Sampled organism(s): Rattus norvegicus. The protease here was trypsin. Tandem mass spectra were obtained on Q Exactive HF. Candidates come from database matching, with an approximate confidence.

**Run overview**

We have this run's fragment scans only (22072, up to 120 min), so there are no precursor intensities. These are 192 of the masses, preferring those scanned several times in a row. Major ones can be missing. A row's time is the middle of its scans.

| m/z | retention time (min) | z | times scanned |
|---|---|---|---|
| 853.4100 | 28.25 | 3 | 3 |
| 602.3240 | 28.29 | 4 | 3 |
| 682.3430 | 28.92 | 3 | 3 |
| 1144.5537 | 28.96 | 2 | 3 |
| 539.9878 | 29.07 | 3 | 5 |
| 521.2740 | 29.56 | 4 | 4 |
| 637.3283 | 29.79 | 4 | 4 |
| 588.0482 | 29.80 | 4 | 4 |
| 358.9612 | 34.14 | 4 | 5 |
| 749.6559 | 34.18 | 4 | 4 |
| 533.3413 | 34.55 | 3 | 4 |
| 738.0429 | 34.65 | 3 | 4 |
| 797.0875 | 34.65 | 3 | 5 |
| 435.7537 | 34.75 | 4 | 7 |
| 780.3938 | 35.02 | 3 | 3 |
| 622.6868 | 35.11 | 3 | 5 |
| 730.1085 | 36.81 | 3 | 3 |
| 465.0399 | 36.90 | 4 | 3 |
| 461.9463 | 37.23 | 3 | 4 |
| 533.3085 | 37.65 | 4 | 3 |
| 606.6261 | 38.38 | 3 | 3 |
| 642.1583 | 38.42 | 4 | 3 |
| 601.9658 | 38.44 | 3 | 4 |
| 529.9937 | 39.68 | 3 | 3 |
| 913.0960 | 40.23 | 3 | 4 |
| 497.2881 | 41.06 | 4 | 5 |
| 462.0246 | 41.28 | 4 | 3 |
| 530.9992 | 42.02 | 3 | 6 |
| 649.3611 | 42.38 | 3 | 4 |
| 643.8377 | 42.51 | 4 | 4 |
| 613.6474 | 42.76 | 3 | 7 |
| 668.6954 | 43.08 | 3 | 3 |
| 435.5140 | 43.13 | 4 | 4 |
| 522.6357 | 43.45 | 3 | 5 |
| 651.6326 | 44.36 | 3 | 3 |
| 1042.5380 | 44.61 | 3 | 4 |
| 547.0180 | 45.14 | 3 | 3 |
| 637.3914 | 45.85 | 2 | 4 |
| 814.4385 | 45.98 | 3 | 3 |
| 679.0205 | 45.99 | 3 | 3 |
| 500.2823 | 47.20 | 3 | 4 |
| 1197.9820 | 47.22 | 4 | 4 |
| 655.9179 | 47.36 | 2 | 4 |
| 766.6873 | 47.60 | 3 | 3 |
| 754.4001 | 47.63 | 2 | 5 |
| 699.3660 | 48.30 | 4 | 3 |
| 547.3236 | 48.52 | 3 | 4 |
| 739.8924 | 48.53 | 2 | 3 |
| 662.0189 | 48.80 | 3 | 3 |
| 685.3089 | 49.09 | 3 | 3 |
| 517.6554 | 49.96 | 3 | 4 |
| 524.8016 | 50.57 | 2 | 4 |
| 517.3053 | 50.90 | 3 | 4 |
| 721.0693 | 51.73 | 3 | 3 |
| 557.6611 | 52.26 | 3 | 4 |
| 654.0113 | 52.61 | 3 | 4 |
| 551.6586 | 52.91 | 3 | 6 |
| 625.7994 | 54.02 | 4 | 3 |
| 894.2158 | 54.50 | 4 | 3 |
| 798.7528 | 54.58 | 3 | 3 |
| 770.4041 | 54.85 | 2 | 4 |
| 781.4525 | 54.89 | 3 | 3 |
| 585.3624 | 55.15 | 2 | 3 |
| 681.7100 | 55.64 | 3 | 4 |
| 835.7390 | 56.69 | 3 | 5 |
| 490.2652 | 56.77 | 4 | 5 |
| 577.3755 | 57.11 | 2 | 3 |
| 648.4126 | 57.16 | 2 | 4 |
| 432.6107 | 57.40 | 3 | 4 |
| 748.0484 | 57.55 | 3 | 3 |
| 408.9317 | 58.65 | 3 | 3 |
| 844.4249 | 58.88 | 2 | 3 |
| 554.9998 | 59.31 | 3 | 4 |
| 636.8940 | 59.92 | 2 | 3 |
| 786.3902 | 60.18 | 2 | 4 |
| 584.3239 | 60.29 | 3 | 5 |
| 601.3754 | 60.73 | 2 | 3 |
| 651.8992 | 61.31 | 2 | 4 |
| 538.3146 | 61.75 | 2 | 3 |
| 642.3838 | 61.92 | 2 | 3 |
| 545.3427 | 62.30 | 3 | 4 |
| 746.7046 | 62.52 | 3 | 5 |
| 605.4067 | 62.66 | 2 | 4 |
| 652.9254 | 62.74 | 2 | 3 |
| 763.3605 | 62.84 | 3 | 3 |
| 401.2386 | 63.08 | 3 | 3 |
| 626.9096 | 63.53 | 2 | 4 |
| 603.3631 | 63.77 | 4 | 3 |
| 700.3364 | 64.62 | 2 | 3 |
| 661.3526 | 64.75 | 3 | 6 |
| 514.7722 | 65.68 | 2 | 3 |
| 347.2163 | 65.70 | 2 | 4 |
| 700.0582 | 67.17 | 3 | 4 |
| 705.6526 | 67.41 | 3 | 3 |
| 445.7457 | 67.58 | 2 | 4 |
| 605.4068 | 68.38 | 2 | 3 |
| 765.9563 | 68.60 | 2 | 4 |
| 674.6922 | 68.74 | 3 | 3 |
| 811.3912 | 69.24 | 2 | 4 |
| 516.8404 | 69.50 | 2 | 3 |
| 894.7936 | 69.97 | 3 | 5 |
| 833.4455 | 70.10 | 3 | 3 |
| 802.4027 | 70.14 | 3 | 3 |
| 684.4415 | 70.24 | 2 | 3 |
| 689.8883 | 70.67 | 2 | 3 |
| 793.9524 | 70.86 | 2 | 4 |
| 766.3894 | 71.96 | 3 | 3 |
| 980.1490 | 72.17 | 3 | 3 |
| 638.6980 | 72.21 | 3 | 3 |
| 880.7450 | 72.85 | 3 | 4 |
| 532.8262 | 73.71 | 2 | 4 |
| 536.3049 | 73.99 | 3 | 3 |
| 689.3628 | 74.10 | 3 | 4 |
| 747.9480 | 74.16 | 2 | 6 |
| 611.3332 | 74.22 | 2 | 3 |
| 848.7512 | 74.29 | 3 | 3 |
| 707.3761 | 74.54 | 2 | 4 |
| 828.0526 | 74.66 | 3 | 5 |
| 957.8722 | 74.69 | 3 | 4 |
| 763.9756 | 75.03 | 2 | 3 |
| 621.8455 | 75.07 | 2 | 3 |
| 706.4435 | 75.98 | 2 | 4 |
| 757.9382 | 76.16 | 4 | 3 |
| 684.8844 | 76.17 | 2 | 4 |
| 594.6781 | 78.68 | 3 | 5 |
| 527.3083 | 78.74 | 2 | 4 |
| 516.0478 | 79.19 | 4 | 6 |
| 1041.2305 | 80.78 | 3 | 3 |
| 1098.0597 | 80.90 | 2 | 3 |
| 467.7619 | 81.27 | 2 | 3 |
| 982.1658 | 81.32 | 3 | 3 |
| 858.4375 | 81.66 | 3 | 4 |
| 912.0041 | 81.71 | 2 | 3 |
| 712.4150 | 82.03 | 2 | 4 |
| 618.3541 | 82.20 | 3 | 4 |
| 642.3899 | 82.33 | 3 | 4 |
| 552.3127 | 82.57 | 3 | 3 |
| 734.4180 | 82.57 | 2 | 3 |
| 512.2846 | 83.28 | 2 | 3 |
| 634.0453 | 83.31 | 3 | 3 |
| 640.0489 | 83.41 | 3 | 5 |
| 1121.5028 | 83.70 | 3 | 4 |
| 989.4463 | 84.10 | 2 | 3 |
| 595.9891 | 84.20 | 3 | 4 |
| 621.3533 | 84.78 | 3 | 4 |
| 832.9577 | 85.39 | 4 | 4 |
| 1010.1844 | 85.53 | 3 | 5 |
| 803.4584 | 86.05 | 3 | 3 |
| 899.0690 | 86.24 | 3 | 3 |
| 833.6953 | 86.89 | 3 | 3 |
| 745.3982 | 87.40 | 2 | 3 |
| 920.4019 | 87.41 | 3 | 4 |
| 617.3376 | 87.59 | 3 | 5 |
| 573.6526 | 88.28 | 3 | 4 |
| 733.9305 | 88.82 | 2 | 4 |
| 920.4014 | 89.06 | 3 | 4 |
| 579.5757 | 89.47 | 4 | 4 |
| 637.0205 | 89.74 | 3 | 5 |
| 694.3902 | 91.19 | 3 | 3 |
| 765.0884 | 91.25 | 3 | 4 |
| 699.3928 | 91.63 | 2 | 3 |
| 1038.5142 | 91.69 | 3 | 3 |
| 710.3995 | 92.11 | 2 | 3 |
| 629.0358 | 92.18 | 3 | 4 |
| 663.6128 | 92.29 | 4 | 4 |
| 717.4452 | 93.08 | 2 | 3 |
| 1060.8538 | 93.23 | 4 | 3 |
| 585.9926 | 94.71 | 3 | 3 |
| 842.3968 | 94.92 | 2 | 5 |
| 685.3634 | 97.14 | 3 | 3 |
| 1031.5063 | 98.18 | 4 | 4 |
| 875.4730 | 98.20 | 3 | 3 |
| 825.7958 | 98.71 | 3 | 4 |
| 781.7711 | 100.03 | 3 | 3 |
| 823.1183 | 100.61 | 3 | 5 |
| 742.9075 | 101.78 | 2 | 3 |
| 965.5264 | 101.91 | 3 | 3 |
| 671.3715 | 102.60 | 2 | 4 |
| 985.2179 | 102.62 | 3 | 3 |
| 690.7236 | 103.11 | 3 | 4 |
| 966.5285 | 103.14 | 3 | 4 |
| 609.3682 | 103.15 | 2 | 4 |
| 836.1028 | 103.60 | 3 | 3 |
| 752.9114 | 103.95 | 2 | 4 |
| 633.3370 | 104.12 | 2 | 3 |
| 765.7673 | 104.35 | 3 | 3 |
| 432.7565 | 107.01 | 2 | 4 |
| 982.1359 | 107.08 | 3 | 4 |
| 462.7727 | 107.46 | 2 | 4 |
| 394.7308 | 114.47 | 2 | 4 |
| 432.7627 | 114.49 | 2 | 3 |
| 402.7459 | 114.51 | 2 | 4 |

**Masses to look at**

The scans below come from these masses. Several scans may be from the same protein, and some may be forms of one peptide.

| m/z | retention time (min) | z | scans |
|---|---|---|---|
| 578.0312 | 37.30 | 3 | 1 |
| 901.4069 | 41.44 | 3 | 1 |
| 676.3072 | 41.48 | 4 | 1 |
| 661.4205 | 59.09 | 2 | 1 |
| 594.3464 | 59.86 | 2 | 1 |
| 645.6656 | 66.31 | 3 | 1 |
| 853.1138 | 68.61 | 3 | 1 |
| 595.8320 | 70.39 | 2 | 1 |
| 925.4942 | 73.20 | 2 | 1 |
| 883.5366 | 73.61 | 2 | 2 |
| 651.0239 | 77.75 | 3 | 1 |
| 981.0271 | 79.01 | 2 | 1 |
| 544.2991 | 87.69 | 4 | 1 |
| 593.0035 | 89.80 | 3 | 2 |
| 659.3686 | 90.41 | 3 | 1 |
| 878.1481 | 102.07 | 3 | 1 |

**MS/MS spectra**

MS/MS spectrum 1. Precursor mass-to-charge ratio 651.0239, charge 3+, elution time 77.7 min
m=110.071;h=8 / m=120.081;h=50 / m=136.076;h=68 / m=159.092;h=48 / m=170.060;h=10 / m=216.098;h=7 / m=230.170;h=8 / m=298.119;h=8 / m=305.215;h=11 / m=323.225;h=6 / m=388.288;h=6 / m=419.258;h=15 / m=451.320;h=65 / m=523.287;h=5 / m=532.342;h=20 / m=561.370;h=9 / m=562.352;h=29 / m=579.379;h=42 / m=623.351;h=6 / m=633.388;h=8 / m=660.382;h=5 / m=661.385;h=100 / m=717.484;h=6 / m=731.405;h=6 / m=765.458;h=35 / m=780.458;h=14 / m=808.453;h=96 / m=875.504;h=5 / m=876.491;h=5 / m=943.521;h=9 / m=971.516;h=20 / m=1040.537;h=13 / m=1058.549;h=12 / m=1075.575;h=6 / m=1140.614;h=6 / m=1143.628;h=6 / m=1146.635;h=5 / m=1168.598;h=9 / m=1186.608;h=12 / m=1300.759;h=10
Leading candidate: (+304.21)-NLEFYSQWQK(+304.21)
Confidence in the match: very strong, 99%
From: DmX-like protein 1 (Dmxl1, A0A8I5ZU67)
Ion assignments: 451.320 y1, 579.379 y2, 765.458 y3, 419.258 b1, 532.342 b2, 661.385 b3, 808.453 b4, 971.516 b5, 1058.549 b6, 1186.608 b7, 561.370 y2-H2O, 562.352 y2-NH3, 875.504 y4-H2O, 876.491 y4-NH3, 1040.537 b6-H2O, 1168.598 b7-H2O, 633.388 a3, 780.458 a4, 943.521 a5, 216.098 int. SQ, 120.081 imm F, 136.076 imm Y, 159.092 imm W, 305.215 cleaved tag

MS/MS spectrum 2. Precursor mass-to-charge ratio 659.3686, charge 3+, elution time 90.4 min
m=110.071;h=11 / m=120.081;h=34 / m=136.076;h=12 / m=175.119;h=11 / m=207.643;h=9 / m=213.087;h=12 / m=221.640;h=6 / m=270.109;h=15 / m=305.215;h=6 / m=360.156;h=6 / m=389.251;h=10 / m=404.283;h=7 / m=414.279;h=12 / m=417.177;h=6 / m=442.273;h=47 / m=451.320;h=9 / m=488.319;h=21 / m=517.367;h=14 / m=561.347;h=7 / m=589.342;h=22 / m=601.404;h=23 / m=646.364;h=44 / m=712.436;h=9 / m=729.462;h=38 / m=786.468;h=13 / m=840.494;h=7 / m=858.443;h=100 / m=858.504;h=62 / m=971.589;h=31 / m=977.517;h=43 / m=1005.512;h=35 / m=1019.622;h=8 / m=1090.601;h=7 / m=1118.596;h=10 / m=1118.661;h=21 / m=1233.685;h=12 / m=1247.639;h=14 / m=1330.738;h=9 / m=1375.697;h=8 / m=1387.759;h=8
Leading candidate: (+304.21)-HFGPDFLEQIVLTR
Confidence in the match: very strong, 99%
From: 5',3'-nucleotidase, mitochondrial (Nt5m, D4A5J2)
Ion assignments: 175.119 y1, 389.251 y3, 488.319 y4, 601.404 y5, 729.462 y6, 858.504 y7, 971.589 y8, 1118.661 y9, 1233.685 y10, 1330.738 y11, 1387.759 y12, 442.273 b1, 221.640 b1++, 589.342 b2, 646.364 b3, 858.443 b5, 1005.512 b6, 1118.596 b7, 1247.639 b8, 1375.697 b9, 712.436 y6-NH3, 840.494 y7-H2O, 414.279 a1, 561.347 a2, 977.517 a6, 1090.601 a7, 213.087 int. PD, 270.109 int. GPD, 360.156 int. PDF, 417.177 int. FGPD, 110.071 imm H, 120.081 imm F, 305.215 cleaved tag

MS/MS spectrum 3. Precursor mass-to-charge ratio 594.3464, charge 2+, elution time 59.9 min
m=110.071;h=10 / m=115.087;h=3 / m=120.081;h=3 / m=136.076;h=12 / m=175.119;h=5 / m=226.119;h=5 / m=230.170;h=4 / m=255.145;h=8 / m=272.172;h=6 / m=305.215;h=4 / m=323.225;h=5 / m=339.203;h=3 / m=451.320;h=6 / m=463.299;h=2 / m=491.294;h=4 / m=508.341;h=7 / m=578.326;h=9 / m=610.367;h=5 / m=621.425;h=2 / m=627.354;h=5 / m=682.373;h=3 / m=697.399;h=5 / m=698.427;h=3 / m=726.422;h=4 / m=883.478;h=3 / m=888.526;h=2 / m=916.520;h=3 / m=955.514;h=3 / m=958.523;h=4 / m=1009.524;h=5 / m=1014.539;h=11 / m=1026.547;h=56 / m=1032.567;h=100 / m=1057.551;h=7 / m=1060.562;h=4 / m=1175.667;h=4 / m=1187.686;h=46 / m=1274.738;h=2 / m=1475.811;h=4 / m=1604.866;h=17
Leading candidate: (+304.21)-WSPQIPR
Confidence in the match: strong, 90%
From: Kinase suppressor of ras 2 (Ksr2, M0RBD3)
Ion assignments: 175.119 y1, 272.172 y2, 610.367 y5, 697.399 y6, 491.294 b1, 578.326 b2, 916.520 b5, 255.145 y2-NH3, 463.299 a1, 888.526 a5, 1187.686 precursor, 305.215 cleaved tag

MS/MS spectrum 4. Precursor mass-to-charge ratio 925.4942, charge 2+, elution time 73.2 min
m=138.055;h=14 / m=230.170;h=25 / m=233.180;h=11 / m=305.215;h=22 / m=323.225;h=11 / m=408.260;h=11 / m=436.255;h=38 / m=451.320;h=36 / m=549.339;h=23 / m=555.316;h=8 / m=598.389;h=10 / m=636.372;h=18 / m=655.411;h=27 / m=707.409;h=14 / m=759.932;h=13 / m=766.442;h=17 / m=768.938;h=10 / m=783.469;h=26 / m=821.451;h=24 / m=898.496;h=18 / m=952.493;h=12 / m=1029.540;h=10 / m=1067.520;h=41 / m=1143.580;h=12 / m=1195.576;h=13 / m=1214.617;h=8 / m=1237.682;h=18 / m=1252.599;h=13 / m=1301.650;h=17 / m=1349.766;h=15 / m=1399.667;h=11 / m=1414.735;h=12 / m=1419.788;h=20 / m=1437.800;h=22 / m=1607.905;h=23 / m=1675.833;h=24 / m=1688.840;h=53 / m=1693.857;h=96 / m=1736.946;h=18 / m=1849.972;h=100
Leading candidate: (+304.21)-MLSANMDQGFK(+304.21)
Confidence in the match: very strong, 99%
From: Very long-chain specific acyl-CoA dehydrogenase, mitochondrial (Acadvl, P45953)
Ion assignments: 451.320 y1, 598.389 y2, 655.411 y3, 783.469 y4, 898.496 y5, 1029.540 y6, 1143.580 y7, 1214.617 y8, 1301.650 y9, 1414.735 y10, 436.255 b1, 549.339 b2, 636.372 b3, 707.409 b4, 821.451 b5, 952.493 b6, 1067.520 b7, 1195.576 b8, 1252.599 b9, 1399.667 b10, 766.442 y4-NH3, 408.260 a1, 1849.972 precursor, 305.215 cleaved tag

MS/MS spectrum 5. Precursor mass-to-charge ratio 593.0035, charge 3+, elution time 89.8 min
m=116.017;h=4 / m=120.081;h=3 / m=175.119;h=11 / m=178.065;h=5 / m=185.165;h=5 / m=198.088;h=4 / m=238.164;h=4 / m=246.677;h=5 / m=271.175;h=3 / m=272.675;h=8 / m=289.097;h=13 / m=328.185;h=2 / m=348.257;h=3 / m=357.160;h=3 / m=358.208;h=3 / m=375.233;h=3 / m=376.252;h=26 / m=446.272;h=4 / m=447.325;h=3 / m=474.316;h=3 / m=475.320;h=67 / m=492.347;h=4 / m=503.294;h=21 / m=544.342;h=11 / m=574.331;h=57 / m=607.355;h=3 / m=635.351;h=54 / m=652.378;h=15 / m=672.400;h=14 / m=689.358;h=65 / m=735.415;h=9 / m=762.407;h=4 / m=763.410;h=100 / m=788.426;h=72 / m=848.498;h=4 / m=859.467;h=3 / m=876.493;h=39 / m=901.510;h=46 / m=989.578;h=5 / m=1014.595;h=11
Leading candidate: (+304.21)-AVC(+57.02)QLLVDAGASLR
Confidence in the match: very strong, 99%
From: Diacylglycerol kinase iota (Dgki, F1MAB7)
Ion assignments: 175.119 y1, 375.233 y3, 446.272 y4, 503.294 y5, 574.331 y6, 689.358 y7, 788.426 y8, 901.510 y9, 1014.595 y10, 376.252 b1, 475.320 b2, 635.351 b3, 763.410 b4, 876.493 b5, 989.578 b6, 271.175 y2-NH3, 358.208 y3-NH3, 859.467 b5-NH3, 348.257 a1, 447.325 a2, 607.355 a3, 735.415 a4, 848.498 a5, 289.097 int. C(+57.02)Q, 328.185 int. LVD

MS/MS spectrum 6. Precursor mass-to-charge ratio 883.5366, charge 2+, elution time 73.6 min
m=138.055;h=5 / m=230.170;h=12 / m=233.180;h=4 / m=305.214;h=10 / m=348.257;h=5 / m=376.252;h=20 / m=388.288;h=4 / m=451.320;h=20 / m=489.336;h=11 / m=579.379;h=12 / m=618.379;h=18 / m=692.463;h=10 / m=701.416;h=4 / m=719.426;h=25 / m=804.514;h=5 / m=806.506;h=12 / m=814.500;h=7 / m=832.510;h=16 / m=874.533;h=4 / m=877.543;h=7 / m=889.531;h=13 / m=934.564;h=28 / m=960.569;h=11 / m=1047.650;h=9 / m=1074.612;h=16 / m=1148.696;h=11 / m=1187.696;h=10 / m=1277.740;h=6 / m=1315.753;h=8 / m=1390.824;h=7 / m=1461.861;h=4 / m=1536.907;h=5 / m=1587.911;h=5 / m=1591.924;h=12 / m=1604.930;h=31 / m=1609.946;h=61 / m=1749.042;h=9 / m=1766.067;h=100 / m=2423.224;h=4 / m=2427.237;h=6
Leading candidate: (+304.21)-ALETIGANLQK(+304.21)
Confidence in the match: very strong, 99%
From: Regulatory associated protein of MTOR, complex 1 (Rptor, D3ZDU2)
Ion assignments: 451.320 y1, 579.379 y2, 692.463 y3, 806.506 y4, 877.543 y5, 934.564 y6, 1047.650 y7, 1148.696 y8, 1277.740 y9, 1390.824 y10, 376.252 b1, 489.336 b2, 618.379 b3, 719.426 b4, 832.510 b5, 889.531 b6, 960.569 b7, 1074.612 b8, 1187.696 b9, 1315.753 b10, 701.416 b4-H2O, 814.500 b5-H2O, 348.257 a1, 804.514 a5, 874.533 precursor-H2O++, 1766.067 precursor, 305.214 cleaved tag

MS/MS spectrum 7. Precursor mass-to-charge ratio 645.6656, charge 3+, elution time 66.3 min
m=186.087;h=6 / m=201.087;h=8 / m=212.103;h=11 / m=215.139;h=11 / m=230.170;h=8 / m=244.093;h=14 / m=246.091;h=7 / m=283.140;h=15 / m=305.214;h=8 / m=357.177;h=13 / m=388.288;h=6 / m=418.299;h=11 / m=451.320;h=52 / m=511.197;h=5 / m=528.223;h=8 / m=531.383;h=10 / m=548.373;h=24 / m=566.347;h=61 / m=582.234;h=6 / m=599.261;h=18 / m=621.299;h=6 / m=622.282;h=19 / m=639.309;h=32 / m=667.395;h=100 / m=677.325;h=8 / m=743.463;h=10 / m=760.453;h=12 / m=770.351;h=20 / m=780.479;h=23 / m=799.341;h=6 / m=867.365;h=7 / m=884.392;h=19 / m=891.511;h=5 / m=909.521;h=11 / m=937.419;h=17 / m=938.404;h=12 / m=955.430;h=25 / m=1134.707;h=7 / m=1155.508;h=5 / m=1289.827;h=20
Leading candidate: QDLPNAMNAAEITDK(+304.21)
Confidence in the match: very strong, 99%
From: ADP-ribosylation factor 1 (Arf1, P84079) (or a close relative)
Ion assignments: 451.320 y1, 566.347 y2, 667.395 y3, 780.479 y4, 909.521 y5, 244.093 b2, 357.177 b3, 639.309 b6, 770.351 b7, 884.392 b8, 955.430 b9, 1155.508 b11, 891.511 y5-H2O, 621.299 b6-H2O, 622.282 b6-NH3, 867.365 b8-NH3, 937.419 b9-H2O, 938.404 b9-NH3, 186.087 int. NA, 201.087 int. AE, 212.103 int. PN, 215.139 int. IT, 246.091 int. MN, 283.140 int. PNA, 528.223 int. PNAMN, 599.261 int. PNAMNA, 305.214 cleaved tag

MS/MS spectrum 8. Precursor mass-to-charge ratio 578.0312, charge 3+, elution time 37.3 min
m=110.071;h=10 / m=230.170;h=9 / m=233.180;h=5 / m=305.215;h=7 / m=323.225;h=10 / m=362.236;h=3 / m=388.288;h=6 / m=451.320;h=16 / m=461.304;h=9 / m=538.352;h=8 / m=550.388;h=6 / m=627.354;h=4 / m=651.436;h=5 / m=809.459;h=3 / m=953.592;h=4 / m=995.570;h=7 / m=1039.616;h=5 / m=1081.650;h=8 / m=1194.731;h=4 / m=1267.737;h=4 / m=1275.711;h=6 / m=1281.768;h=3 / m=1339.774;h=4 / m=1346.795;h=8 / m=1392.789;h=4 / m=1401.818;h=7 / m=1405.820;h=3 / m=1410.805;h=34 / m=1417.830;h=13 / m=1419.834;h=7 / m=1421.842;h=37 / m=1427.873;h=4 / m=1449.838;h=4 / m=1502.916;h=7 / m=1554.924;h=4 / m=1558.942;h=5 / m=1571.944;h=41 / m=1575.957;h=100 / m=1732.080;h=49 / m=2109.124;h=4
Leading candidate: (+304.21)-K(+304.21)SEQLSK(+304.21)
Confidence in the match: strong, 90%
From: DmX-like protein 1 (Dmxl1, A0A8I5ZU67)
Ion assignments: 451.320 y1, 538.352 y2, 651.436 y3, 995.570 y6, 953.592 b3, 1081.650 b4, 1194.731 b5, 1281.768 b6, 1732.080 precursor, 305.215 cleaved tag

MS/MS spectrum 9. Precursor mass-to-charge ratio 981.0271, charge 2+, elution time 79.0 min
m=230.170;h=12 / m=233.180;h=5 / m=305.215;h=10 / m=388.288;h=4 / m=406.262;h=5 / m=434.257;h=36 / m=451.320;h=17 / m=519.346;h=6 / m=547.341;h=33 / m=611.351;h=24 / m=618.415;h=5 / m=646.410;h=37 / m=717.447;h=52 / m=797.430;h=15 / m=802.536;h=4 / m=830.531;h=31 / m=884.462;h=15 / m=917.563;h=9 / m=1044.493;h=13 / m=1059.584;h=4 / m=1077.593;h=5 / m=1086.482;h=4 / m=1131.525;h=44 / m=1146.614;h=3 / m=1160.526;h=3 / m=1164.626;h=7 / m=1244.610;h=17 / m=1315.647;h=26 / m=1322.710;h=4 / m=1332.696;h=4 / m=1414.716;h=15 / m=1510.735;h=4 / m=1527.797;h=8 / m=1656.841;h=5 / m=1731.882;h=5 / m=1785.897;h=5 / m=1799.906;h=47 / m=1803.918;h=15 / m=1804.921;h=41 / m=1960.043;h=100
Leading candidate: (+304.21)-EIVAISC(+57.02)SWC(+57.02)K(+304.21)
Confidence in the match: very strong, 99%
From: Diacylglycerol kinase iota (Dgki, F1MAB7) (or a close relative)
Ion assignments: 451.320 y1, 611.351 y2, 797.430 y3, 884.462 y4, 1044.493 y5, 1131.525 y6, 1244.610 y7, 1315.647 y8, 1414.716 y9, 1527.797 y10, 434.257 b1, 547.341 b2, 646.410 b3, 717.447 b4, 830.531 b5, 917.563 b6, 1077.593 b7, 1164.626 b8, 1510.735 b10, 1059.584 b7-H2O, 1146.614 b8-H2O, 1332.696 b9-H2O, 406.262 a1, 519.346 a2, 618.415 a3, 802.536 a5, 305.215 cleaved tag

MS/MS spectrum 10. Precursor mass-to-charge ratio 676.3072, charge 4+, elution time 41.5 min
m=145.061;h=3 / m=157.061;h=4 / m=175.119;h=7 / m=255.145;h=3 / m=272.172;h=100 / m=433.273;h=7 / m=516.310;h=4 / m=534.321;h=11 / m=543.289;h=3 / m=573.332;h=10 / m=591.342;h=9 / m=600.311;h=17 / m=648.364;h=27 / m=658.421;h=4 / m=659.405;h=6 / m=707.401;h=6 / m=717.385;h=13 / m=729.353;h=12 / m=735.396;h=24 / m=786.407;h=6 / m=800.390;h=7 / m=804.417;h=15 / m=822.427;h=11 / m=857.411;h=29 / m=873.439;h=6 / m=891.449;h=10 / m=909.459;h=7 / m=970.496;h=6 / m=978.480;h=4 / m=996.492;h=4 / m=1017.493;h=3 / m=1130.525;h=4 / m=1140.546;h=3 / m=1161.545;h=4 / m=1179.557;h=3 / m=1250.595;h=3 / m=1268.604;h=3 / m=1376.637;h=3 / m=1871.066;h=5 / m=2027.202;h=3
Leading candidate: (+304.21)-GATGGSSSSGSGAGSC(+57.02)C(+57.02)LGAEGGVDPR
Confidence in the match: very strong, 99%
From: Diacylglycerol kinase iota (Dgki, F1MAB7)
Ion assignments: 175.119 y1, 272.172 y2, 543.289 y5, 600.311 y6, 729.353 y7, 800.390 y8, 857.411 y9, 970.496 y10, 1130.525 y11, 433.273 b2, 534.321 b3, 591.342 b4, 648.364 b5, 735.396 b6, 822.427 b7, 909.459 b8, 996.492 b9, 1140.546 b11, 1268.604 b13, 255.145 y2-NH3, 516.310 b3-H2O, 573.332 b4-H2O, 717.385 b6-H2O, 804.417 b7-H2O, 891.449 b8-H2O, 978.480 b9-H2O, 1179.557 b12-H2O, 1250.595 b13-H2O, 707.401 a6, 145.061 int. GS

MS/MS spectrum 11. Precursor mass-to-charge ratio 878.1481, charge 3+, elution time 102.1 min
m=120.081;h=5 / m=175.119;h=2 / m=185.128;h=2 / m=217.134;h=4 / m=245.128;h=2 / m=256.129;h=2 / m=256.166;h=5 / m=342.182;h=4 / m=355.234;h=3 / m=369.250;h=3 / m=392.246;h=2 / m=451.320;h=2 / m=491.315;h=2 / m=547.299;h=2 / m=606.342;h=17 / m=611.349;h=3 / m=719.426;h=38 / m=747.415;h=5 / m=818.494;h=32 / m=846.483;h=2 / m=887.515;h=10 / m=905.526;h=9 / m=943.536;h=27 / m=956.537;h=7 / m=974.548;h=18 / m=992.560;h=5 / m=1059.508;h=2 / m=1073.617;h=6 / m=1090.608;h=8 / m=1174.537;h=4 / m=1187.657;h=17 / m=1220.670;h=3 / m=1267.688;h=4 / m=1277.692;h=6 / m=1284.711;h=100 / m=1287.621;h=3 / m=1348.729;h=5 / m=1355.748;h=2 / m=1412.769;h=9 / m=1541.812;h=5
Leading candidate: (+304.21)-SVDLVSSVEGAPPFPVSLSWVR
Confidence in the match: very strong, 99%
From: DmX-like protein 1 (Dmxl1, A0A8I5ZU67)
Ion assignments: 175.119 y1, 547.299 y4, 747.415 y6, 846.483 y7, 943.536 y8, 1090.608 y9, 1187.657 y10, 1284.711 y11, 1355.748 y12, 1412.769 y13, 1541.812 y14, 392.246 b1, 491.315 b2, 606.342 b3, 719.426 b4, 818.494 b5, 905.526 b6, 992.560 b7, 1220.670 b9, 1277.692 b10, 1348.729 b11, 1267.688 y11-NH3, 887.515 b6-H2O, 974.548 b7-H2O, 1073.617 b8-H2O, 217.134 int. PF-CO, 245.128 int. PF, 342.182 int. PPF, 120.081 imm F

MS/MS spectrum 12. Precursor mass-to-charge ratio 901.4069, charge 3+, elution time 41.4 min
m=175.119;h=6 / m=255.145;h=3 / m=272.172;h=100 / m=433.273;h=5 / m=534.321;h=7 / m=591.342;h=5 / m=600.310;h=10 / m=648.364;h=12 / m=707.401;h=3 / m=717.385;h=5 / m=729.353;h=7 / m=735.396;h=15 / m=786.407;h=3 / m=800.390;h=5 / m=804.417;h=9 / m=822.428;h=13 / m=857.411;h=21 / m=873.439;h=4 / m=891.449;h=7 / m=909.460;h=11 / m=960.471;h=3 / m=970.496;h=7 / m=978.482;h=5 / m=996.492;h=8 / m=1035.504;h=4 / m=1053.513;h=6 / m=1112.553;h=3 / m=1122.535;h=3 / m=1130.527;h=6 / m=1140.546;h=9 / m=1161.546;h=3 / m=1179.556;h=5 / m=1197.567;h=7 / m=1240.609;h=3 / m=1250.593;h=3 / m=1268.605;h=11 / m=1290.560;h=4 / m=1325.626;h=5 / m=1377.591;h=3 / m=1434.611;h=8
Same neutral mass as scan 10, at another charge and at about the same time. Recurring here: scan 10's y1, y2, y6, y7, y8, y9, y10 and y11.
Leading candidate: (+304.21)-GATGGSSSSGSGAGSC(+57.02)C(+57.02)LGAEGGVDPR
Confidence in the match: very strong, 99%
From: Diacylglycerol kinase iota (Dgki, F1MAB7)
Ion assignments: 175.119 y1, 272.172 y2, 600.310 y6, 729.353 y7, 800.390 y8, 857.411 y9, 970.496 y10, 1130.527 y11, 1290.560 y12, 1377.591 y13, 1434.611 y14, 433.273 b2, 534.321 b3, 591.342 b4, 648.364 b5, 735.396 b6, 822.428 b7, 909.460 b8, 996.492 b9, 1053.513 b10, 1140.546 b11, 1197.567 b12, 1268.605 b13, 1325.626 b14, 255.145 y2-NH3, 717.385 b6-H2O, 804.417 b7-H2O, 891.449 b8-H2O, 978.482 b9-H2O, 1035.504 b10-H2O, 1122.535 b11-H2O, 1179.556 b12-H2O, 1250.593 b13-H2O, 707.401 a6, 1112.553 a11, 1240.609 a13

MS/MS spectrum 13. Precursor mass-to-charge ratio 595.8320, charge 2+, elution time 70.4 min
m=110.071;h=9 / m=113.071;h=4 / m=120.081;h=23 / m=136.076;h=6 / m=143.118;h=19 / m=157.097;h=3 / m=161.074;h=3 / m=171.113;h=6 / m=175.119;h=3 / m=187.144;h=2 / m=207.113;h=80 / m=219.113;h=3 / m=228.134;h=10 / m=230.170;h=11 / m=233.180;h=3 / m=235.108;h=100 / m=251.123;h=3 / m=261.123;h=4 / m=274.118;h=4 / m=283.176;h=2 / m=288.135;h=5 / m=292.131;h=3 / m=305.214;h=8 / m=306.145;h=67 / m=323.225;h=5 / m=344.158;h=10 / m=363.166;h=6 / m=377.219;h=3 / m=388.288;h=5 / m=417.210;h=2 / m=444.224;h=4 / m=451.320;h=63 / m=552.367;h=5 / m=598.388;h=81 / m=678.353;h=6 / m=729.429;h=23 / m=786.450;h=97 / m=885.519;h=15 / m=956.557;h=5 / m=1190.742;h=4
Leading candidate: SFAVGMFK(+304.21)
Confidence in the match: very strong, 99%
From: Very long-chain specific acyl-CoA dehydrogenase, mitochondrial (Acadvl, P45953)
Ion assignments: 451.320 y1, 598.388 y2, 729.429 y3, 786.450 y4, 885.519 y5, 956.557 y6, 235.108 b2, 306.145 b3, 288.135 b3-H2O, 444.224 b5-H2O, 207.113 a2, 143.118 int. AV-CO, 157.097 int. VG, 171.113 int. AV, 219.113 int. FA, 228.134 int. AVG, 120.081 imm F, 305.214 cleaved tag

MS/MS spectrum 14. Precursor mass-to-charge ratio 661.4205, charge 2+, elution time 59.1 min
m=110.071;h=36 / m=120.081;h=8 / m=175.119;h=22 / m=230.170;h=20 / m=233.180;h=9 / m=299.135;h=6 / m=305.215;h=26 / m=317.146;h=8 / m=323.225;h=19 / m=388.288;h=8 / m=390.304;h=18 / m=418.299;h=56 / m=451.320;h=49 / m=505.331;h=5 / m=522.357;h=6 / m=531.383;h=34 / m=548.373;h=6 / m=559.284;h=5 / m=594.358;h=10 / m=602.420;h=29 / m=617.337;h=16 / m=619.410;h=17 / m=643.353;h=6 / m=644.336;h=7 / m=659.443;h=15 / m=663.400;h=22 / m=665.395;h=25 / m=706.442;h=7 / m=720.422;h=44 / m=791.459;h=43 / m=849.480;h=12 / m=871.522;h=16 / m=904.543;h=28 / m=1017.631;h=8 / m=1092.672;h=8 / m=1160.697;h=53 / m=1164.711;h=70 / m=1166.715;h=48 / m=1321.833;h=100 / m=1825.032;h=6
Leading candidate: (+304.21)-LIAGPDK(+304.21)
Confidence in the match: strong, 85%
Runners-up: (+304.21)-LLAGPDK(+304.21) (very weak, 15%)
The I/L forms fit the peaks equally well.
From: Nicotinate phosphoribosyltransferase (Naprt, Q6XQN1)
Ion assignments under the best match: 451.320 y1, 663.400 y3, 720.422 y4, 791.459 y5, 904.543 y6, 418.299 b1, 531.383 b2, 602.420 b3, 659.443 b4, 871.522 b6, 390.304 a1, 1321.833 precursor, 305.215 cleaved tag

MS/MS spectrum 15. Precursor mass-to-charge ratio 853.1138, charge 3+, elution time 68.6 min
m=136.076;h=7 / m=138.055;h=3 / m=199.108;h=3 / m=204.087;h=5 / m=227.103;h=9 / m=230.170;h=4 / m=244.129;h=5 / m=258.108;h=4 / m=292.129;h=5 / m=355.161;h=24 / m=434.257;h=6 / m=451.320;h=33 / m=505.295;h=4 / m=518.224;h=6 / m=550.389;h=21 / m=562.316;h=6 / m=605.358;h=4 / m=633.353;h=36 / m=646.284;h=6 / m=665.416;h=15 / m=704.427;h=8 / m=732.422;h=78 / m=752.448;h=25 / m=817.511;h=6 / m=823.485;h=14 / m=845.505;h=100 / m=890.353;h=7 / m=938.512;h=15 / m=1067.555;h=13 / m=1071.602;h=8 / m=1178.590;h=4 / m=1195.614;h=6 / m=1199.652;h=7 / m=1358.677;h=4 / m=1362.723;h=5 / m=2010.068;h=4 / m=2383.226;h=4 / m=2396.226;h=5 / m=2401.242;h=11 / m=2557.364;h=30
Leading candidate: (+304.21)-EAGAVLPEQYQEDASDVK(+304.21)
Confidence in the match: very strong, 99%
From: Suppressor of IKBKE 1 (Sike1, Q5FWT9)
Ion assignments: 451.320 y1, 550.389 y2, 665.416 y3, 752.448 y4, 823.485 y5, 938.512 y6, 1067.555 y7, 1195.614 y8, 1358.677 y9, 434.257 b1, 505.295 b2, 562.316 b3, 633.353 b4, 732.422 b5, 845.505 b6, 1071.602 b8, 1199.652 b9, 1362.723 b10, 1178.590 y8-NH3, 605.358 a4, 704.427 a5, 817.511 a6, 199.108 int. PE-CO, 227.103 int. PE, 258.108 int. EQ, 292.129 int. QY, 355.161 int. PEQ, 518.224 int. PEQY, 646.284 int. PEQYQ, 136.076 imm Y

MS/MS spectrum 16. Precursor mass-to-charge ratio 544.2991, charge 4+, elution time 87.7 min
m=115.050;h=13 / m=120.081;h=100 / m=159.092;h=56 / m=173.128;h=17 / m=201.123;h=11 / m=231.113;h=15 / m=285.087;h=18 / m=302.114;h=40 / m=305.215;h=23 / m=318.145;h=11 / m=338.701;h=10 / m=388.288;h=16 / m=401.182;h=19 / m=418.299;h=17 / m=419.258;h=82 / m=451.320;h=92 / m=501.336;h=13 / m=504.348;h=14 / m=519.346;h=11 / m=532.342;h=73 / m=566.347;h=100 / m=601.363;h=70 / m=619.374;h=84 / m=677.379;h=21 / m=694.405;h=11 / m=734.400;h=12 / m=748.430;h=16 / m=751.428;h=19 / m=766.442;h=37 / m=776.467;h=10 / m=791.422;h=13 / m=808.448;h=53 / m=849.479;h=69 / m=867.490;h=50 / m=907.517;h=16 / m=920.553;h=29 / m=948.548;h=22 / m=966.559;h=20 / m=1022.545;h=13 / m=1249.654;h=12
Leading candidate: (+304.21)-NISFTVWDVGGQDK(+304.21)
Confidence in the match: very strong, 99%
From: ADP-ribosylation factor 1 (Arf1, P84079) (or a close relative)
Ion assignments: 451.320 y1, 566.347 y2, 694.405 y3, 751.428 y4, 808.448 y5, 907.517 y6, 1022.545 y7, 419.258 b1, 532.342 b2, 619.374 b3, 766.442 b4, 867.490 b5, 966.559 b6, 677.379 y3-NH3, 338.701 y3-H2O++, 734.400 y4-NH3, 791.422 y5-NH3, 601.363 b3-H2O, 748.430 b4-H2O, 849.479 b5-H2O, 948.548 b6-H2O, 1249.654 b8-H2O, 504.348 a2, 115.050 int. GG, 173.128 int. IS-CO, 201.123 int. IS, 302.114 int. WD, 401.182 int. VWD, 120.081 imm F, 159.092 imm W, 305.215 cleaved tag

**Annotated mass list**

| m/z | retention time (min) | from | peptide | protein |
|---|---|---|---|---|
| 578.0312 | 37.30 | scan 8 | (+304.21)-K(+304.21)SEQLSK(+304.21) | Dmxl1 |
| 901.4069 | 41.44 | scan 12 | (+304.21)-GATGGSSSSGSGAGSC(+57.02)C(+57.02)LGAEGGVDPR | Dgki |
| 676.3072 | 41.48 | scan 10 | (+304.21)-GATGGSSSSGSGAGSC(+57.02)C(+57.02)LGAEGGVDPR | Dgki |
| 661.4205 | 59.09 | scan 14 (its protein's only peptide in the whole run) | (+304.21)-LIAGPDK(+304.21) | Naprt (rests on one peptide) |
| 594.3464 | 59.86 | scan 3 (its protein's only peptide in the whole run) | (+304.21)-WSPQIPR | Ksr2 (rests on one peptide) |
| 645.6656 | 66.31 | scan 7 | QDLPNAMNAAEITDK(+304.21) | Arf1 (or a close relative) |
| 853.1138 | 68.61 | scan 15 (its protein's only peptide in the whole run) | (+304.21)-EAGAVLPEQYQEDASDVK(+304.21) | Sike1 (rests on one peptide) |
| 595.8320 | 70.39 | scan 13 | SFAVGMFK(+304.21) | Acadvl |
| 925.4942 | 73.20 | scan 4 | (+304.21)-MLSANMDQGFK(+304.21) | Acadvl |
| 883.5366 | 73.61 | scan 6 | (+304.21)-ALETIGANLQK(+304.21) | Rptor |
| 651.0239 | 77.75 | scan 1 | (+304.21)-NLEFYSQWQK(+304.21) | Dmxl1 |
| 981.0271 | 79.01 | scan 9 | (+304.21)-EIVAISC(+57.02)SWC(+57.02)K(+304.21) | Dgki (or a close relative) |
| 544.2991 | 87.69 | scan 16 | (+304.21)-NISFTVWDVGGQDK(+304.21) | Arf1 (or a close relative) |
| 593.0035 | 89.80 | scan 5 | (+304.21)-AVC(+57.02)QLLVDAGASLR | Dgki |
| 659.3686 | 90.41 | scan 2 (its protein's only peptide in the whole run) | (+304.21)-HFGPDFLEQIVLTR | Nt5m (rests on one peptide) |
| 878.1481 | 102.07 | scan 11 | (+304.21)-SVDLVSSVEGAPPFPVSLSWVR | Dmxl1 |

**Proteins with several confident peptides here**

- Scans 1, 8 and 11: 3 peptides of DmX-like protein 1 (Dmxl1, A0A8I5ZU67). These scans cover residues 94-103, 1201-1222 and 1434-1440 of its 3064 residues.
- Scans 4 and 13: 2 peptides of Very long-chain specific acyl-CoA dehydrogenase, mitochondrial (Acadvl, P45953). These scans cover residues 72-79 and 399-409 of its 655 residues.
- Scans 5, 9, 10 and 12: 3 peptides of Diacylglycerol kinase iota (Dgki, F1MAB7). These scans cover residues 62-88, 275-285 and 994-1007 of its 1050 residues. 1 of the peptides could also come from a close relative.
- Scans 7 and 16: 2 peptides of ADP-ribosylation factor 1 (Arf1, P84079). These scans cover residues 60-73 and 128-142 of its 181 residues. Each could also come from a close relative.